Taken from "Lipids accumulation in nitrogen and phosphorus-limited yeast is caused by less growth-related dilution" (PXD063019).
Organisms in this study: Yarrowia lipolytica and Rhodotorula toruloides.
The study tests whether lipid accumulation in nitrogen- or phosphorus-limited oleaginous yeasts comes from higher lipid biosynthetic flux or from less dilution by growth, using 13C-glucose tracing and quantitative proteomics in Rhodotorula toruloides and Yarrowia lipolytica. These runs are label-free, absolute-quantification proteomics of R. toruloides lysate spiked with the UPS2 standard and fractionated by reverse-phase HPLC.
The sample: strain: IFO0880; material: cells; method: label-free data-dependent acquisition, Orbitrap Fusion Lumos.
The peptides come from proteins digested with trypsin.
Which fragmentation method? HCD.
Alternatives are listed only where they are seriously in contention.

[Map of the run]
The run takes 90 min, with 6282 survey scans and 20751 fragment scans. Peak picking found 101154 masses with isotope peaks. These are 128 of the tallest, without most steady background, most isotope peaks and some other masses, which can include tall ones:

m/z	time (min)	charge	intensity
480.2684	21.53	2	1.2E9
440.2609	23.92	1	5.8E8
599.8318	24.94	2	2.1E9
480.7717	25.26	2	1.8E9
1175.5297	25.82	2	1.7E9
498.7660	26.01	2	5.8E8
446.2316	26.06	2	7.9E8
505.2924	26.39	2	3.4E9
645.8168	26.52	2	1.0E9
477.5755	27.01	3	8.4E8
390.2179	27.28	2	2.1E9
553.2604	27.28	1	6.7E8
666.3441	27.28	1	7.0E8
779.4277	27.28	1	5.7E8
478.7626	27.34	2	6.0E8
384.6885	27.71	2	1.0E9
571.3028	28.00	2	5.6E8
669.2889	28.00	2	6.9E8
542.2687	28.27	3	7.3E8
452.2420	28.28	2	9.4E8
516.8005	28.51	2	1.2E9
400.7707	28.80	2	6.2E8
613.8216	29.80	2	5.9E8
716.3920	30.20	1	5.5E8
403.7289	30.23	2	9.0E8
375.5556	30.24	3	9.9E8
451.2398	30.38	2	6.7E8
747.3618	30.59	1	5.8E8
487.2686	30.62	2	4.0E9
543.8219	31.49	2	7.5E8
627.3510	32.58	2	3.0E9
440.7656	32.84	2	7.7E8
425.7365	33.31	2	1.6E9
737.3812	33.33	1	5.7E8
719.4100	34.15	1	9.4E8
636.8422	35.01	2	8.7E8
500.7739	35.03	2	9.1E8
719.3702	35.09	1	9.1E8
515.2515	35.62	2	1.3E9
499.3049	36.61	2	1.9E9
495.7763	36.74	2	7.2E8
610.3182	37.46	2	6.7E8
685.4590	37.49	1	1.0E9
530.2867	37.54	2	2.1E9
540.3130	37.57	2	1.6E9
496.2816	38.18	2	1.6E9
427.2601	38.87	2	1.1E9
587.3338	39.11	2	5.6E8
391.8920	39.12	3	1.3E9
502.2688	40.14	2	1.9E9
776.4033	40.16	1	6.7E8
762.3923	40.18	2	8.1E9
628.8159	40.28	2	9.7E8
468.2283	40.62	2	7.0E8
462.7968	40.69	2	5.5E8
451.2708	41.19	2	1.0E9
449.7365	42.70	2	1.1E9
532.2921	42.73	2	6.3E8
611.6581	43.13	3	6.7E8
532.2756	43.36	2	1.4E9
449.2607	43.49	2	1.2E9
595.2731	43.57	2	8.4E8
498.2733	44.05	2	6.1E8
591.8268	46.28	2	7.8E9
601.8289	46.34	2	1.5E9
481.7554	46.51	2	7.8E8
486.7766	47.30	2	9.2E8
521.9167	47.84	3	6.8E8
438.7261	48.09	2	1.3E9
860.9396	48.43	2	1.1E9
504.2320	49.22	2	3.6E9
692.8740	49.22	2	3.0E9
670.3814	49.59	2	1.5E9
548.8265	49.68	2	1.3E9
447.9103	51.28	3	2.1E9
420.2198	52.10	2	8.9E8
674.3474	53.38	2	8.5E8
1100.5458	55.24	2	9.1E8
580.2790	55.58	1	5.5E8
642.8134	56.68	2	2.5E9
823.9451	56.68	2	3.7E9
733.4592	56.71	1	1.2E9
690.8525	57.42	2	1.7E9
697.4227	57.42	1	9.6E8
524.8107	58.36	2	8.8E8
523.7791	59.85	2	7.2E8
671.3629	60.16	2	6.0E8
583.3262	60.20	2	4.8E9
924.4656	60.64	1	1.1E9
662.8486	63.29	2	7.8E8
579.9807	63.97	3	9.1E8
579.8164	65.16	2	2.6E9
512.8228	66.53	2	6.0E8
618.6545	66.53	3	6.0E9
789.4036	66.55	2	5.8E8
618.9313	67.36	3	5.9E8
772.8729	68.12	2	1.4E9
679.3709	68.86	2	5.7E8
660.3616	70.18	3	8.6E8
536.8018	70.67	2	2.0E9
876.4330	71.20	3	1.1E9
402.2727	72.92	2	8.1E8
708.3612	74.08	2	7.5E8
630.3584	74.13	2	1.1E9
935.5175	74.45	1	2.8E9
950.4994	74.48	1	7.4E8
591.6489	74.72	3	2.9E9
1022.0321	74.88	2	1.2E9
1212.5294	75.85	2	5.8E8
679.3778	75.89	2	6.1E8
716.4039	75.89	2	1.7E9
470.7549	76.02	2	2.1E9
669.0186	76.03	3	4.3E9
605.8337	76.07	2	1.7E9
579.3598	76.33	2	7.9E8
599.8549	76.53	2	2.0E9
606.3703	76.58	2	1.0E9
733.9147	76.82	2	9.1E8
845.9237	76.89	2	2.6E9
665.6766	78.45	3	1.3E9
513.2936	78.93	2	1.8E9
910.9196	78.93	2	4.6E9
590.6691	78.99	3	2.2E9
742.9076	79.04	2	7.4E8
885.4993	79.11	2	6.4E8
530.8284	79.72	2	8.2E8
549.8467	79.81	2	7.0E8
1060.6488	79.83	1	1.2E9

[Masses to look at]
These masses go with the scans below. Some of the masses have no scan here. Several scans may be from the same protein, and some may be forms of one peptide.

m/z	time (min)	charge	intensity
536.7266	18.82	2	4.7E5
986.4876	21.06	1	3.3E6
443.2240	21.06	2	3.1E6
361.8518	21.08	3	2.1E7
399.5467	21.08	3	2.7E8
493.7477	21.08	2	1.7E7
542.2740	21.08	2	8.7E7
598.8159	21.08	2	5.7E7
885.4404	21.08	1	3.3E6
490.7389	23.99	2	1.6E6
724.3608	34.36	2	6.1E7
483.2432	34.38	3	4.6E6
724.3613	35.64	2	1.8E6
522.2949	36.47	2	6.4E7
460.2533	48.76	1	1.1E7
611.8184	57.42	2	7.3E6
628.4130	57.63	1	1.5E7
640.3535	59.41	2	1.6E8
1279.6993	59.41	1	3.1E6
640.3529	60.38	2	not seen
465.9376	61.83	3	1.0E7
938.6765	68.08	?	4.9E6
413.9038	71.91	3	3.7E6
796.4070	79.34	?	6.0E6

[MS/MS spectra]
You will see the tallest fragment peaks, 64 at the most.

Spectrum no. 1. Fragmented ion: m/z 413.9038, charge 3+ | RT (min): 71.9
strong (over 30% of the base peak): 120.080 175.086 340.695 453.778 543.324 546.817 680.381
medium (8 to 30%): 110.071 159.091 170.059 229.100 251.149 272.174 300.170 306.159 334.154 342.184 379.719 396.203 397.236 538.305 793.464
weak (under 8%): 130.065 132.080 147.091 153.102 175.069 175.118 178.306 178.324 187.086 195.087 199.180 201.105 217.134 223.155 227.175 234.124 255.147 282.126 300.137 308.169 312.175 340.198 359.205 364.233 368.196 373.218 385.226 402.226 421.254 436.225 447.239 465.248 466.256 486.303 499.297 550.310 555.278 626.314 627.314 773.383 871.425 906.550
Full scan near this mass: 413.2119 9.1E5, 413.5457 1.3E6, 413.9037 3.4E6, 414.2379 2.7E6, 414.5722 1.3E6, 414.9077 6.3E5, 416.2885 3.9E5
Peptide call: FWILHGLTPR (very high)
From: Aspartate/glutamate/uridylate kinase (FGENESH: predicted gene_7.81, A0A0K3CH36)
Ion assignments:
y1 175.118
y2 272.174
y3 373.218
y4 486.303
y5 543.324
y6 680.381
y6^2 340.695
y7 793.464
y7^2 397.236
y8 906.550
y8^2 453.778
y9^2 546.817
b2 334.154
b3 447.239
y2-NH3 255.147
y9-NH3^2 538.305
a2 306.159
internal HG 195.087
internal IL-CO 199.180
internal LH-CO 223.155
internal IL 227.175
internal LH 251.149
internal WI 300.170
internal LHG 308.169
internal ILH 364.233
internal ILHG 421.254
internal WILH 550.310
Imm-H 110.071
Imm-F 120.080
Imm-W 159.091

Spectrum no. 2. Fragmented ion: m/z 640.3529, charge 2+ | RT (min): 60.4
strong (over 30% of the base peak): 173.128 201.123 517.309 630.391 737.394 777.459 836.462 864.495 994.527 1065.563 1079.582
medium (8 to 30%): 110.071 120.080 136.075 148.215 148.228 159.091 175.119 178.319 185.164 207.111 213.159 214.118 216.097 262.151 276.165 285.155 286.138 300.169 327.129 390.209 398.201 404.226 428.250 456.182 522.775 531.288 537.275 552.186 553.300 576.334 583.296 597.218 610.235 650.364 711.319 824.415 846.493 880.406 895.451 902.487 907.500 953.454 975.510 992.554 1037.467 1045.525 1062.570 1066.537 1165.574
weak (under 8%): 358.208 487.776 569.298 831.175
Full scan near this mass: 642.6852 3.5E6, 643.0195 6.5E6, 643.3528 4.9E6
Peptide call: SLSQSFILQTR (very high)
From: Histidine biosynthesis trifunctional protein (AAT19DRAFT_11646, A0A2S9ZW91)
Ion assignments:
y1 175.119
y2 276.165
y3 404.226
y4 517.309
y5 630.391
y6 777.459
y7 864.495
y8 992.554
y9 1079.582
b2 201.123
y8-H2O^2 487.776
y9-H2O^2 531.288
b4-H2O 398.201
a2 173.128
internal SQ 216.097
Imm-F 120.080

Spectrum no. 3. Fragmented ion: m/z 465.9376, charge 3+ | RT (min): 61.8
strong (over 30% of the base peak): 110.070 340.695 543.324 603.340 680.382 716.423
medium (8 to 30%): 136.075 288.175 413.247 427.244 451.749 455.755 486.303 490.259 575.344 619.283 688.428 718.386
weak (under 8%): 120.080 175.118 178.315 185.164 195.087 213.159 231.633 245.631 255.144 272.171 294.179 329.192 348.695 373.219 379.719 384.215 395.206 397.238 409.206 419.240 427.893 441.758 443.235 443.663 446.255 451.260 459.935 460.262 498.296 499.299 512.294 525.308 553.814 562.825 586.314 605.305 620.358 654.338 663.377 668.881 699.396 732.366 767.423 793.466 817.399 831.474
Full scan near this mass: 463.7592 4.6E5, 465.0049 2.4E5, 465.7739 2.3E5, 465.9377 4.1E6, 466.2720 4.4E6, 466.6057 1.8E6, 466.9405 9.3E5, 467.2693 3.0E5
Against scan 1, this peptide measures about 156.10 Da heavier. Shared peaks include scan 1's y2, y3, y4, y5, y6, y6^2, y7 and y7^2. Moved by the same mass: scan 1's b2 to 490.259 (b3 here), b3 to 603.340 (b4 here).
Peptide call: RFWILHGLTPR (very high)
From: Aspartate/glutamate/uridylate kinase (FGENESH: predicted gene_7.81, A0A0K3CH36)
Ion assignments:
y1 175.118
y2 272.171
y3 373.219
y4 486.303
y5 543.324
y6 680.382
y6^2 340.695
y7 793.466
y7^2 397.238
y10^2 620.358
b3 490.259
b3^2 245.631
b4 603.340
b5 716.423
b6^2 427.244
b7^2 455.755
b8^2 512.294
b9^2 562.825
y2-NH3 255.144
b4-NH3 586.314
b5-NH3 699.396
b9-H2O^2 553.814
a4 575.344
a5 688.428
p-H2O^3 459.935
p-NH3^3 460.262
internal HG 195.087
Imm-H 110.070
Imm-F 120.080

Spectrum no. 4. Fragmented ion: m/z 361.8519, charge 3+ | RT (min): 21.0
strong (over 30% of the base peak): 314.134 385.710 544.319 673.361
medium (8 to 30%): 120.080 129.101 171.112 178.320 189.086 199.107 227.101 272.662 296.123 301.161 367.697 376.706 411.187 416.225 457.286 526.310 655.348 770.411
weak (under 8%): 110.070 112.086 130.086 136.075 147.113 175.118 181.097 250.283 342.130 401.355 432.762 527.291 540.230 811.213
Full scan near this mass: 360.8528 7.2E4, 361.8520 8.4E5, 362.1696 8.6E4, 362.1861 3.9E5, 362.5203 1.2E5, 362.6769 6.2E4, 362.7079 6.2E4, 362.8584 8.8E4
Peptide call: PTDPESGRPK (very high)
From: BY PROTMAP: gi|472580369|gb|EMS18176.1| single-stranded DNA binding protein [Rhodosporidium toruloides NP11] gi|647402897|emb|CDR49083.1| RHTO0S23e00276g1_1 [Rhodosporidium toruloides] (FGENESH: predicted gene_5.184, A0A0K3CD13)
Ion assignments:
y1 147.113
y4 457.286
y5 544.319
y5^2 272.662
y6 673.361
y7 770.411
y7^2 385.710
b2 199.107
b3 314.134
b4 411.187
b5 540.230
y1-H2O 129.101
y1-NH3 130.086
y5-H2O 526.310
y5-NH3 527.291
y6-H2O 655.348
y7-H2O^2 376.706
b2-H2O 181.097
b3-H2O 296.123
a2 171.112
internal PE 227.101
internal SGR 301.161
internal DPE 342.130
Imm-R-NH3 112.086

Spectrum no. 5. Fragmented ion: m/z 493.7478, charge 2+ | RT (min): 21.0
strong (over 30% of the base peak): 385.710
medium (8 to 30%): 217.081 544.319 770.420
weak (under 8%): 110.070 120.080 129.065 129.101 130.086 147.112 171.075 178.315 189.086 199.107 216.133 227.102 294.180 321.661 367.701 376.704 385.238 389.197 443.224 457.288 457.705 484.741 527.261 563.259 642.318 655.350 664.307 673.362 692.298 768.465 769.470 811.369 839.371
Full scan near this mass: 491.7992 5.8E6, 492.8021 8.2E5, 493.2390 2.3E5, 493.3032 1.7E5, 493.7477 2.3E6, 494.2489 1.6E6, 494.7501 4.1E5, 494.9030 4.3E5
Against scan 4, this peptide measures about 97.05 Da lighter. The two peak together, so the shorter may have broken off the longer in the ion source. The peaks in common include that scan's y1, y4, y5, y6, y7 and y7^2. Moved by the same mass: scan 4's b3 to 217.081 (b2 here).
Peptide call: TDPESGRPK (very high)
From: BY PROTMAP: gi|472580369|gb|EMS18176.1| single-stranded DNA binding protein [Rhodosporidium toruloides NP11] gi|647402897|emb|CDR49083.1| RHTO0S23e00276g1_1 [Rhodosporidium toruloides] (FGENESH: predicted gene_5.184, A0A0K3CD13)
Ion assignments:
y1 147.112
y4 457.288
y5 544.319
y6 673.362
y7 770.420
y7^2 385.710
y8^2 443.224
b2 217.081
y1-H2O 129.101
y1-NH3 130.086
y6-H2O 655.350
y7-H2O^2 376.704
a2 189.086
p-H2O^2 484.741
internal PE-CO 199.107
internal PE 227.102

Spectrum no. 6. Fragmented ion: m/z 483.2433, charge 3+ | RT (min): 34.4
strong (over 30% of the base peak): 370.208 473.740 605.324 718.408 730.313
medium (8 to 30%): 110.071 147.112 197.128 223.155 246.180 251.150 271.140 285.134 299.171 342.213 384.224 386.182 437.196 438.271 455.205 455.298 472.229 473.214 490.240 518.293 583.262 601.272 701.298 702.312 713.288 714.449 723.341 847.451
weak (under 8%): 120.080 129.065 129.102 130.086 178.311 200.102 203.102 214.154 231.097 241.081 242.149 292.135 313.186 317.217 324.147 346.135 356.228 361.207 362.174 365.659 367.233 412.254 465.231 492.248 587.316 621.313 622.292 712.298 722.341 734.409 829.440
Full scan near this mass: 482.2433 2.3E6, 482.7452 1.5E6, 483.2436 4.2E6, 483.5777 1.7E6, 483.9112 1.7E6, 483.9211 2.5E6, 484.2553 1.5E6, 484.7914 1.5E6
Peptide call: HFTSQELSSNGLK (very high)
From: Histidine biosynthesis trifunctional protein (AAT19DRAFT_11646, A0A2S9ZW91)
Ion assignments:
y1 147.112
y3 317.217
y5 518.293
y6 605.324
y7 718.408
y8 847.451
b2 285.134
b3 386.182
b4 473.214
b5 601.272
b6 730.313
b6^2 365.659
y1-H2O 129.102
y1-NH3 130.086
y6-H2O 587.316
y8-H2O 829.440
b4-H2O 455.205
b5-H2O 583.262
b5-H2O^2 292.135
b6-H2O 712.298
b6-NH3 713.288
internal SSNG 346.135
Imm-H 110.071
Imm-F 120.080

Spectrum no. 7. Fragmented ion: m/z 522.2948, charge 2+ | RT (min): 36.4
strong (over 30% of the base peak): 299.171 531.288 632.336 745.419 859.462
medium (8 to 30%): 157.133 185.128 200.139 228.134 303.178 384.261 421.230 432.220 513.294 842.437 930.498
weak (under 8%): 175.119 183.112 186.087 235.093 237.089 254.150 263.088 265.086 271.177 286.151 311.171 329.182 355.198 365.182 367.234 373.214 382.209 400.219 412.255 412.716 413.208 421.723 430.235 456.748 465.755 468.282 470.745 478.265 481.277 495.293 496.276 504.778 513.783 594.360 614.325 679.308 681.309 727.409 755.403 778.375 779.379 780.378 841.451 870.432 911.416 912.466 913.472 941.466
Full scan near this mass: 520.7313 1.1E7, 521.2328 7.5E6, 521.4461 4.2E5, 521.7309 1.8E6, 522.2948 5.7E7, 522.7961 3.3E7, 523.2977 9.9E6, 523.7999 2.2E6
Peptide call: LANLTVEQR (very high)
From: Translation machinery-associated protein 22 (RHTO0S_02e07734g, A0A061AIA5)
Ion assignments:
y1 175.119
y2 303.178
y3 432.220
y4 531.288
y5 632.336
y6 745.419
y6^2 373.214
y7 859.462
y7^2 430.235
y8 930.498
y8^2 465.755
b2 185.128
b3 299.171
b4 412.255
y2-NH3 286.151
y5-H2O 614.325
y6-H2O 727.409
y7-H2O 841.451
y7-NH3 842.437
y7-H2O^2 421.230
y7-NH3^2 421.723
y8-NH3 913.472
y8-H2O^2 456.748
b5-H2O 495.293
b5-NH3 496.276
b6-H2O 594.360
a2 157.133
a3 271.177
a4 384.261
p-NH3^2 513.783
internal AN 186.087
internal NL-CO 200.139
internal NL 228.134
internal NLT-H2O 311.171
internal NLT 329.182
internal ANLT 400.219

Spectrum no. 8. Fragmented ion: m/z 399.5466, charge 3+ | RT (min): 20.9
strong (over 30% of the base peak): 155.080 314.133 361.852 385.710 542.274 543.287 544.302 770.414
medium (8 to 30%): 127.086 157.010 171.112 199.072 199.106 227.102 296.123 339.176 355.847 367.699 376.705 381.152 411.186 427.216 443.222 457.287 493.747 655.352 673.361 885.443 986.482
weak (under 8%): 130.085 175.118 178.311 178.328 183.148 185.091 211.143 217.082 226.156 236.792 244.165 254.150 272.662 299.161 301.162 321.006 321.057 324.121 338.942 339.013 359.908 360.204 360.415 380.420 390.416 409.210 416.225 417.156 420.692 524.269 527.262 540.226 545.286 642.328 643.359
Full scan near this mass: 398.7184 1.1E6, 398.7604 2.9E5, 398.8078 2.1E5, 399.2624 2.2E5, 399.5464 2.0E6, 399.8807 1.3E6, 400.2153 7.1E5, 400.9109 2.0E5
Against scan 4, this peptide measures about 113.08 Da heavier. The two peak together, so the shorter may have broken off the longer in the ion source. The peaks in common include that scan's y4, y5^2, y6, y7 and y7^2. Moved by the same mass: scan 4's b3 to 427.216 (b4 here), b4 to 524.269 (b5 here).
Peptide call: LPTDPESGRPK (very high)
From: BY PROTMAP: gi|472580369|gb|EMS18176.1| single-stranded DNA binding protein [Rhodosporidium toruloides NP11] gi|647402897|emb|CDR49083.1| RHTO0S23e00276g1_1 [Rhodosporidium toruloides] (FGENESH: predicted gene_5.184, A0A0K3CD13)
Ion assignments:
y2 244.165
y4 457.287
y5^2 272.662
y6 673.361
y7 770.414
y7^2 385.710
y8 885.443
y8^2 443.222
y9 986.482
y9^2 493.747
y10^2 542.274
y10^3 361.852
b2 211.143
b4 427.216
b5 524.269
y1-NH3 130.085
y2-H2O 226.156
y6-H2O 655.352
y7-H2O^2 376.705
b4-H2O 409.210
a2 183.148
internal PTD-H2O 296.123
internal SGR 301.162
internal PTD 314.133
internal PTDP 411.186
internal PTDPE 540.226

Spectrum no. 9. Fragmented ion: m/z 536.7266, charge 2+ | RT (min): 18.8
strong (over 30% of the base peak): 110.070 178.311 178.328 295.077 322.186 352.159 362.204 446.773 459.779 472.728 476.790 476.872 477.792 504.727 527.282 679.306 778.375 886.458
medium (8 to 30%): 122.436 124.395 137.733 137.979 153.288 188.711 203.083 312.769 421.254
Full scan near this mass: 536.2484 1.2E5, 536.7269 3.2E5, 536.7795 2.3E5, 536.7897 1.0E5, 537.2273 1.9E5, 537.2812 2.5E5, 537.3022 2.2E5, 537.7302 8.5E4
Peptide call: M[Oxidation]M[Oxidation]VAMDSGAK (high)
From: Histidine biosynthesis trifunctional protein (AAT19DRAFT_11646, A0A2S9ZW91)
Ion assignments:
y4 362.204
y7 679.306
y8 778.375
b2 295.077
p-CH4SO^2 504.727

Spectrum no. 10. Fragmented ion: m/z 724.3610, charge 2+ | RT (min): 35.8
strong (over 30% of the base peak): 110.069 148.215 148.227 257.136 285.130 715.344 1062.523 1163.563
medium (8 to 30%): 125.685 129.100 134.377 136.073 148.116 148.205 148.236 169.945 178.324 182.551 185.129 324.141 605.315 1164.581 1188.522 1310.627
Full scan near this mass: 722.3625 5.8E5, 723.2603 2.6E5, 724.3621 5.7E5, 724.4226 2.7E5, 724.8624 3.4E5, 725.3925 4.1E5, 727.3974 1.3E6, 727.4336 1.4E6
Peptide call: HFTSQELSSNGLK (high)
From: Histidine biosynthesis trifunctional protein (AAT19DRAFT_11646, A0A2S9ZW91)
Ion assignments:
y6 605.315
y10 1062.523
b2 285.130
b11 1188.522
a2 257.136
p-H2O^2 715.344
Imm-H 110.069

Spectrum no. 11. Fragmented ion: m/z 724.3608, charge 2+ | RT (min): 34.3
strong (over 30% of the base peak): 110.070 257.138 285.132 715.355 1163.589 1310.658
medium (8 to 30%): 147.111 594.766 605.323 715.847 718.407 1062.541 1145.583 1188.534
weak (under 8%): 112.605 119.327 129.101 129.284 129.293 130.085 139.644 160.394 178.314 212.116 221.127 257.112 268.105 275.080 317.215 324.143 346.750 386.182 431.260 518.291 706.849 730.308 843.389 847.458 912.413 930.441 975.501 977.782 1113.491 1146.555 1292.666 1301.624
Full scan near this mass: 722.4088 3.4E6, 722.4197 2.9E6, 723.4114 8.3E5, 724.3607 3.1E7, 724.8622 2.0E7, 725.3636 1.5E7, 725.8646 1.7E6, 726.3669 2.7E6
Same precursor as scan 10, but 2 min earlier. Recurring here: that scan's b2, b11, y6 and y10.
Peptide call: HFTSQELSSNGLK (very high)
From: Histidine biosynthesis trifunctional protein (AAT19DRAFT_11646, A0A2S9ZW91)
Ion assignments:
y1 147.111
y3 317.215
y4 431.260
y5 518.291
y6 605.323
y7 718.407
y8 847.458
y9 975.501
y10 1062.541
y11 1163.589
y12 1310.658
b2 285.132
b3 386.182
b6 730.308
b7 843.389
b8 930.441
b11 1188.534
b11^2 594.766
b12 1301.624
y1-H2O 129.101
y1-NH3 130.085
y11-H2O 1145.583
y11-NH3 1146.555
y12-H2O 1292.666
b8-H2O 912.413
b10-H2O 1113.491
a2 257.138
p-H2O^2 715.355
p-NH3^2 715.847
Imm-H 110.070

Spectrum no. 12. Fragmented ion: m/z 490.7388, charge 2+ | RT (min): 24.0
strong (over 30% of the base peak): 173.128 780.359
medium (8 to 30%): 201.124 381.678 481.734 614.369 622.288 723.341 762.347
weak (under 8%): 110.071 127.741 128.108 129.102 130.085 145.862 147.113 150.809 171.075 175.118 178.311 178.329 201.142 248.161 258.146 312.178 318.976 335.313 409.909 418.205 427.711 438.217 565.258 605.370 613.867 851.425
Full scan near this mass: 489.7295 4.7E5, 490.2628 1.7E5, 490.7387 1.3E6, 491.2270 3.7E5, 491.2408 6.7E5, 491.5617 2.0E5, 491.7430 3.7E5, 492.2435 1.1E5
Peptide call: SLGTGGMETK (very high)
From: Aspartate/glutamate/uridylate kinase (FGENESH: predicted gene_7.81, A0A0K3CH36)
Ion assignments:
y1 147.113
y2 248.161
y5 565.258
y6 622.288
y7 723.341
y8 780.359
b2 201.124
b3 258.146
y1-H2O 129.102
y1-NH3 130.085
y8-H2O 762.347
y8-H2O^2 381.678
y9-H2O^2 438.217
a2 173.128
p-H2O^2 481.734

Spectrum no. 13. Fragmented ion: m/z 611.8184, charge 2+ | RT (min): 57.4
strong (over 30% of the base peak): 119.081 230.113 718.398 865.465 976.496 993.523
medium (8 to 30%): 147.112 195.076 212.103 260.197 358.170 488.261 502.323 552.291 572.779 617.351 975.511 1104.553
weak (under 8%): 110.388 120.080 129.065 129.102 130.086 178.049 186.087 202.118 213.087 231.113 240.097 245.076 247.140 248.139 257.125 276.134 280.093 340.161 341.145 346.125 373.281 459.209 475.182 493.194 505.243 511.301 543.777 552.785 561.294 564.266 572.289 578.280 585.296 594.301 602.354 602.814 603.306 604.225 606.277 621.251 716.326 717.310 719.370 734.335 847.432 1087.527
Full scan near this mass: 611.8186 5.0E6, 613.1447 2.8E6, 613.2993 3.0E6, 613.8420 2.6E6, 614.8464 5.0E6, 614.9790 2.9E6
Peptide call: none found

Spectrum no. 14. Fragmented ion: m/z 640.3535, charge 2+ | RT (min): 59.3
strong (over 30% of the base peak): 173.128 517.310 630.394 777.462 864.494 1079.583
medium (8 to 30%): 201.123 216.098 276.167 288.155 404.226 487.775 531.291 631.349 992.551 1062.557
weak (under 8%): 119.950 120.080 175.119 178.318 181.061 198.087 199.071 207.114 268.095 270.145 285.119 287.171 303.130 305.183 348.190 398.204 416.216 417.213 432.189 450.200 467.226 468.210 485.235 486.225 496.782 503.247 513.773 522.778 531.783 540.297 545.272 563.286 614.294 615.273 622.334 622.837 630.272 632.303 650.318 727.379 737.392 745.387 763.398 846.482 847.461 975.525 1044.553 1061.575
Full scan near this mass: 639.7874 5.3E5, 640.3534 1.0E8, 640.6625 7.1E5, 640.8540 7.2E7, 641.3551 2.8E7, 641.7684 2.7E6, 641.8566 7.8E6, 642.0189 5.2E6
The same precursor as scan 2. Recurring here: that scan's y2, y3, y4, y5, y6, y7, y8 and y9.
Peptide call: SLSQSFILQTR (very high)
From: Histidine biosynthesis trifunctional protein (AAT19DRAFT_11646, A0A2S9ZW91)
Ion assignments:
y1 175.119
y2 276.167
y3 404.226
y4 517.310
y5 630.394
y6 777.462
y7 864.494
y8 992.551
y8^2 496.782
y9 1079.583
y9^2 540.297
b2 201.123
b3 288.155
b4 416.216
b5 503.247
b6 650.318
b7 763.398
y7-H2O 846.482
y7-NH3 847.461
y8-NH3 975.525
y8-H2O^2 487.775
y9-H2O 1061.575
y9-NH3 1062.557
y9-H2O^2 531.291
y9-NH3^2 531.783
b3-H2O 270.145
b4-H2O 398.204
b5-H2O 485.235
b6-H2O 632.303
b7-H2O 745.387
a2 173.128
p-H2O^2 631.349
internal SQ-H2O 198.087
internal SQ 216.098
internal SQS-H2O 285.119
internal SQS 303.130
internal SFI 348.190
internal SQSF 450.200
Imm-F 120.080

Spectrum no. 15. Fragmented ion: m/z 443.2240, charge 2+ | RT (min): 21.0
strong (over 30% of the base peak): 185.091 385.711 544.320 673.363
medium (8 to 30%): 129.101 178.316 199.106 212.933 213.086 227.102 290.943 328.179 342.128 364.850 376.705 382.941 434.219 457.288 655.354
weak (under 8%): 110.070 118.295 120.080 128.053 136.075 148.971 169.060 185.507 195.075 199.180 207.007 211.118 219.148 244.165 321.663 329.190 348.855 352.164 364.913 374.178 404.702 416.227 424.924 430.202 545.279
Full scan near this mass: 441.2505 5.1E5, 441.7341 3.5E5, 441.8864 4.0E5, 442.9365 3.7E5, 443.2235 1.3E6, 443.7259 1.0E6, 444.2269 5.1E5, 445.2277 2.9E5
Relative to scan 5, this peptide measures about 101.05 Da lighter. The two peak together, so the shorter may have broken off the longer in the ion source. Recurring here: that scan's y4, y5, y6 and y7^2.
Peptide call: DPESGRPK (very high)
From: BY PROTMAP: gi|472580369|gb|EMS18176.1| single-stranded DNA binding protein [Rhodosporidium toruloides NP11] gi|647402897|emb|CDR49083.1| RHTO0S23e00276g1_1 [Rhodosporidium toruloides] (FGENESH: predicted gene_5.184, A0A0K3CD13)
Ion assignments:
y2 244.165
y4 457.288
y5 544.320
y6 673.363
y7^2 385.711
b2 213.086
b3 342.128
y1-H2O 129.101
y6-H2O 655.354
y6-H2O^2 328.179
y7-H2O^2 376.705
b2-H2O 195.075
a2 185.091
p-H2O^2 434.219
internal PE-CO 199.106
internal PE 227.102
internal ESGR 430.202

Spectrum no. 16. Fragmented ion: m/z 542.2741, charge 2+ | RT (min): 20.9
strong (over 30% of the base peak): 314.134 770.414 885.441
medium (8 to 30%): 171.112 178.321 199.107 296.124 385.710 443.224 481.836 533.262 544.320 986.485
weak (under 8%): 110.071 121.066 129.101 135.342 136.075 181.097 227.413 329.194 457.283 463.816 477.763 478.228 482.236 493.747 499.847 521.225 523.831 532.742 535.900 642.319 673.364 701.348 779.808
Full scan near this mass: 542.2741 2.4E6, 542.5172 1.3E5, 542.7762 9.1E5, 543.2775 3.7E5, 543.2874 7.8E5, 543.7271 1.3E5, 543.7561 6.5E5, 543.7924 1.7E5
The same neutral mass as scan 4, at another charge and at about the same time. Shared peaks include that scan's b2, b3, y4, y5, y6, y7 and y7^2.
Peptide call: PTDPESGRPK (very high)
From: BY PROTMAP: gi|472580369|gb|EMS18176.1| single-stranded DNA binding protein [Rhodosporidium toruloides NP11] gi|647402897|emb|CDR49083.1| RHTO0S23e00276g1_1 [Rhodosporidium toruloides] (FGENESH: predicted gene_5.184, A0A0K3CD13)
Ion assignments:
y4 457.283
y5 544.320
y6 673.364
y7 770.414
y7^2 385.710
y8 885.441
y8^2 443.224
y9 986.485
y9^2 493.747
b2 199.107
b3 314.134
y1-H2O 129.101
b2-H2O 181.097
b3-H2O 296.124
a2 171.112

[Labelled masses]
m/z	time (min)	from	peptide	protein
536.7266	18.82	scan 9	M[Oxidation]M[Oxidation]VAMDSGAK	Histidine biosynthesis trifunctional protein (A0A2S9ZW91)
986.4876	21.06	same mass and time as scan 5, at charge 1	TDPESGRPK	BY PROTMAP: gi|472580369|gb|EMS18176.1| single-stranded DNA binding protein [Rhodosporidium toruloides NP11] gi|647402897|emb|CDR49083.1| RHTO0S23e00276g1_1 [Rhodosporidium toruloides] (A0A0K3CD13)
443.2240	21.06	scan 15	DPESGRPK	BY PROTMAP: gi|472580369|gb|EMS18176.1| single-stranded DNA binding protein [Rhodosporidium toruloides NP11] gi|647402897|emb|CDR49083.1| RHTO0S23e00276g1_1 [Rhodosporidium toruloides] (A0A0K3CD13)
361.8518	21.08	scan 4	PTDPESGRPK	BY PROTMAP: gi|472580369|gb|EMS18176.1| single-stranded DNA binding protein [Rhodosporidium toruloides NP11] gi|647402897|emb|CDR49083.1| RHTO0S23e00276g1_1 [Rhodosporidium toruloides] (A0A0K3CD13)
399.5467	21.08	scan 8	LPTDPESGRPK	BY PROTMAP: gi|472580369|gb|EMS18176.1| single-stranded DNA binding protein [Rhodosporidium toruloides NP11] gi|647402897|emb|CDR49083.1| RHTO0S23e00276g1_1 [Rhodosporidium toruloides] (A0A0K3CD13)
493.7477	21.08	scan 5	TDPESGRPK	BY PROTMAP: gi|472580369|gb|EMS18176.1| single-stranded DNA binding protein [Rhodosporidium toruloides NP11] gi|647402897|emb|CDR49083.1| RHTO0S23e00276g1_1 [Rhodosporidium toruloides] (A0A0K3CD13)
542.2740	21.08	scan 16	PTDPESGRPK	BY PROTMAP: gi|472580369|gb|EMS18176.1| single-stranded DNA binding protein [Rhodosporidium toruloides NP11] gi|647402897|emb|CDR49083.1| RHTO0S23e00276g1_1 [Rhodosporidium toruloides] (A0A0K3CD13)
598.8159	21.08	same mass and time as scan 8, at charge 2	LPTDPESGRPK	BY PROTMAP: gi|472580369|gb|EMS18176.1| single-stranded DNA binding protein [Rhodosporidium toruloides NP11] gi|647402897|emb|CDR49083.1| RHTO0S23e00276g1_1 [Rhodosporidium toruloides] (A0A0K3CD13)
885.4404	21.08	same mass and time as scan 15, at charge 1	DPESGRPK	BY PROTMAP: gi|472580369|gb|EMS18176.1| single-stranded DNA binding protein [Rhodosporidium toruloides NP11] gi|647402897|emb|CDR49083.1| RHTO0S23e00276g1_1 [Rhodosporidium toruloides] (A0A0K3CD13)
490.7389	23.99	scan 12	SLGTGGMETK	Aspartate/glutamate/uridylate kinase (A0A0K3CH36)
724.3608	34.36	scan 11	HFTSQELSSNGLK	Histidine biosynthesis trifunctional protein (A0A2S9ZW91)
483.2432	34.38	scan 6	HFTSQELSSNGLK	Histidine biosynthesis trifunctional protein (A0A2S9ZW91)
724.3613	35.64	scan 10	HFTSQELSSNGLK	Histidine biosynthesis trifunctional protein (A0A2S9ZW91)
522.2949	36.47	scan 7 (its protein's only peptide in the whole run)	LANLTVEQR	Translation machinery-associated protein 22 (A0A061AIA5) (rests on one peptide)
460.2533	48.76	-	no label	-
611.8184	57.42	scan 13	no label	-
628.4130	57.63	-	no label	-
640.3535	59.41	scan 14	SLSQSFILQTR	Histidine biosynthesis trifunctional protein (A0A2S9ZW91)
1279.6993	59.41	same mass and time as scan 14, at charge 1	SLSQSFILQTR	Histidine biosynthesis trifunctional protein (A0A2S9ZW91)
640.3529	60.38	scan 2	SLSQSFILQTR	Histidine biosynthesis trifunctional protein (A0A2S9ZW91)
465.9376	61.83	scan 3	RFWILHGLTPR	Aspartate/glutamate/uridylate kinase (A0A0K3CH36)
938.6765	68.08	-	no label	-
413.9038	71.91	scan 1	FWILHGLTPR	Aspartate/glutamate/uridylate kinase (A0A0K3CH36)
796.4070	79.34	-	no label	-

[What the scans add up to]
- Scans 1, 3 and 12: 3 peptides of Aspartate/glutamate/uridylate kinase (FGENESH: predicted gene_7.81, A0A0K3CH36). These scans cover residues 219-228 and 325-335 of its 508 residues.
- Scans 2, 6, 9, 10, 11 and 14: 3 peptides of Histidine biosynthesis trifunctional protein (AAT19DRAFT_11646, A0A2S9ZW91). These scans cover residues 659-668, 744-754 and 832-844 of its 878 residues.
- Scans 4, 5, 8, 15 and 16: 4 peptides of BY PROTMAP: gi|472580369|gb|EMS18176.1| single-stranded DNA binding protein [Rhodosporidium toruloides NP11] gi|647402897|emb|CDR49083.1| RHTO0S23e00276g1_1 [Rhodosporidium toruloides] (FGENESH: predicted gene_5.184, A0A0K3CD13). These scans cover residues 406-416 of its 544 residues.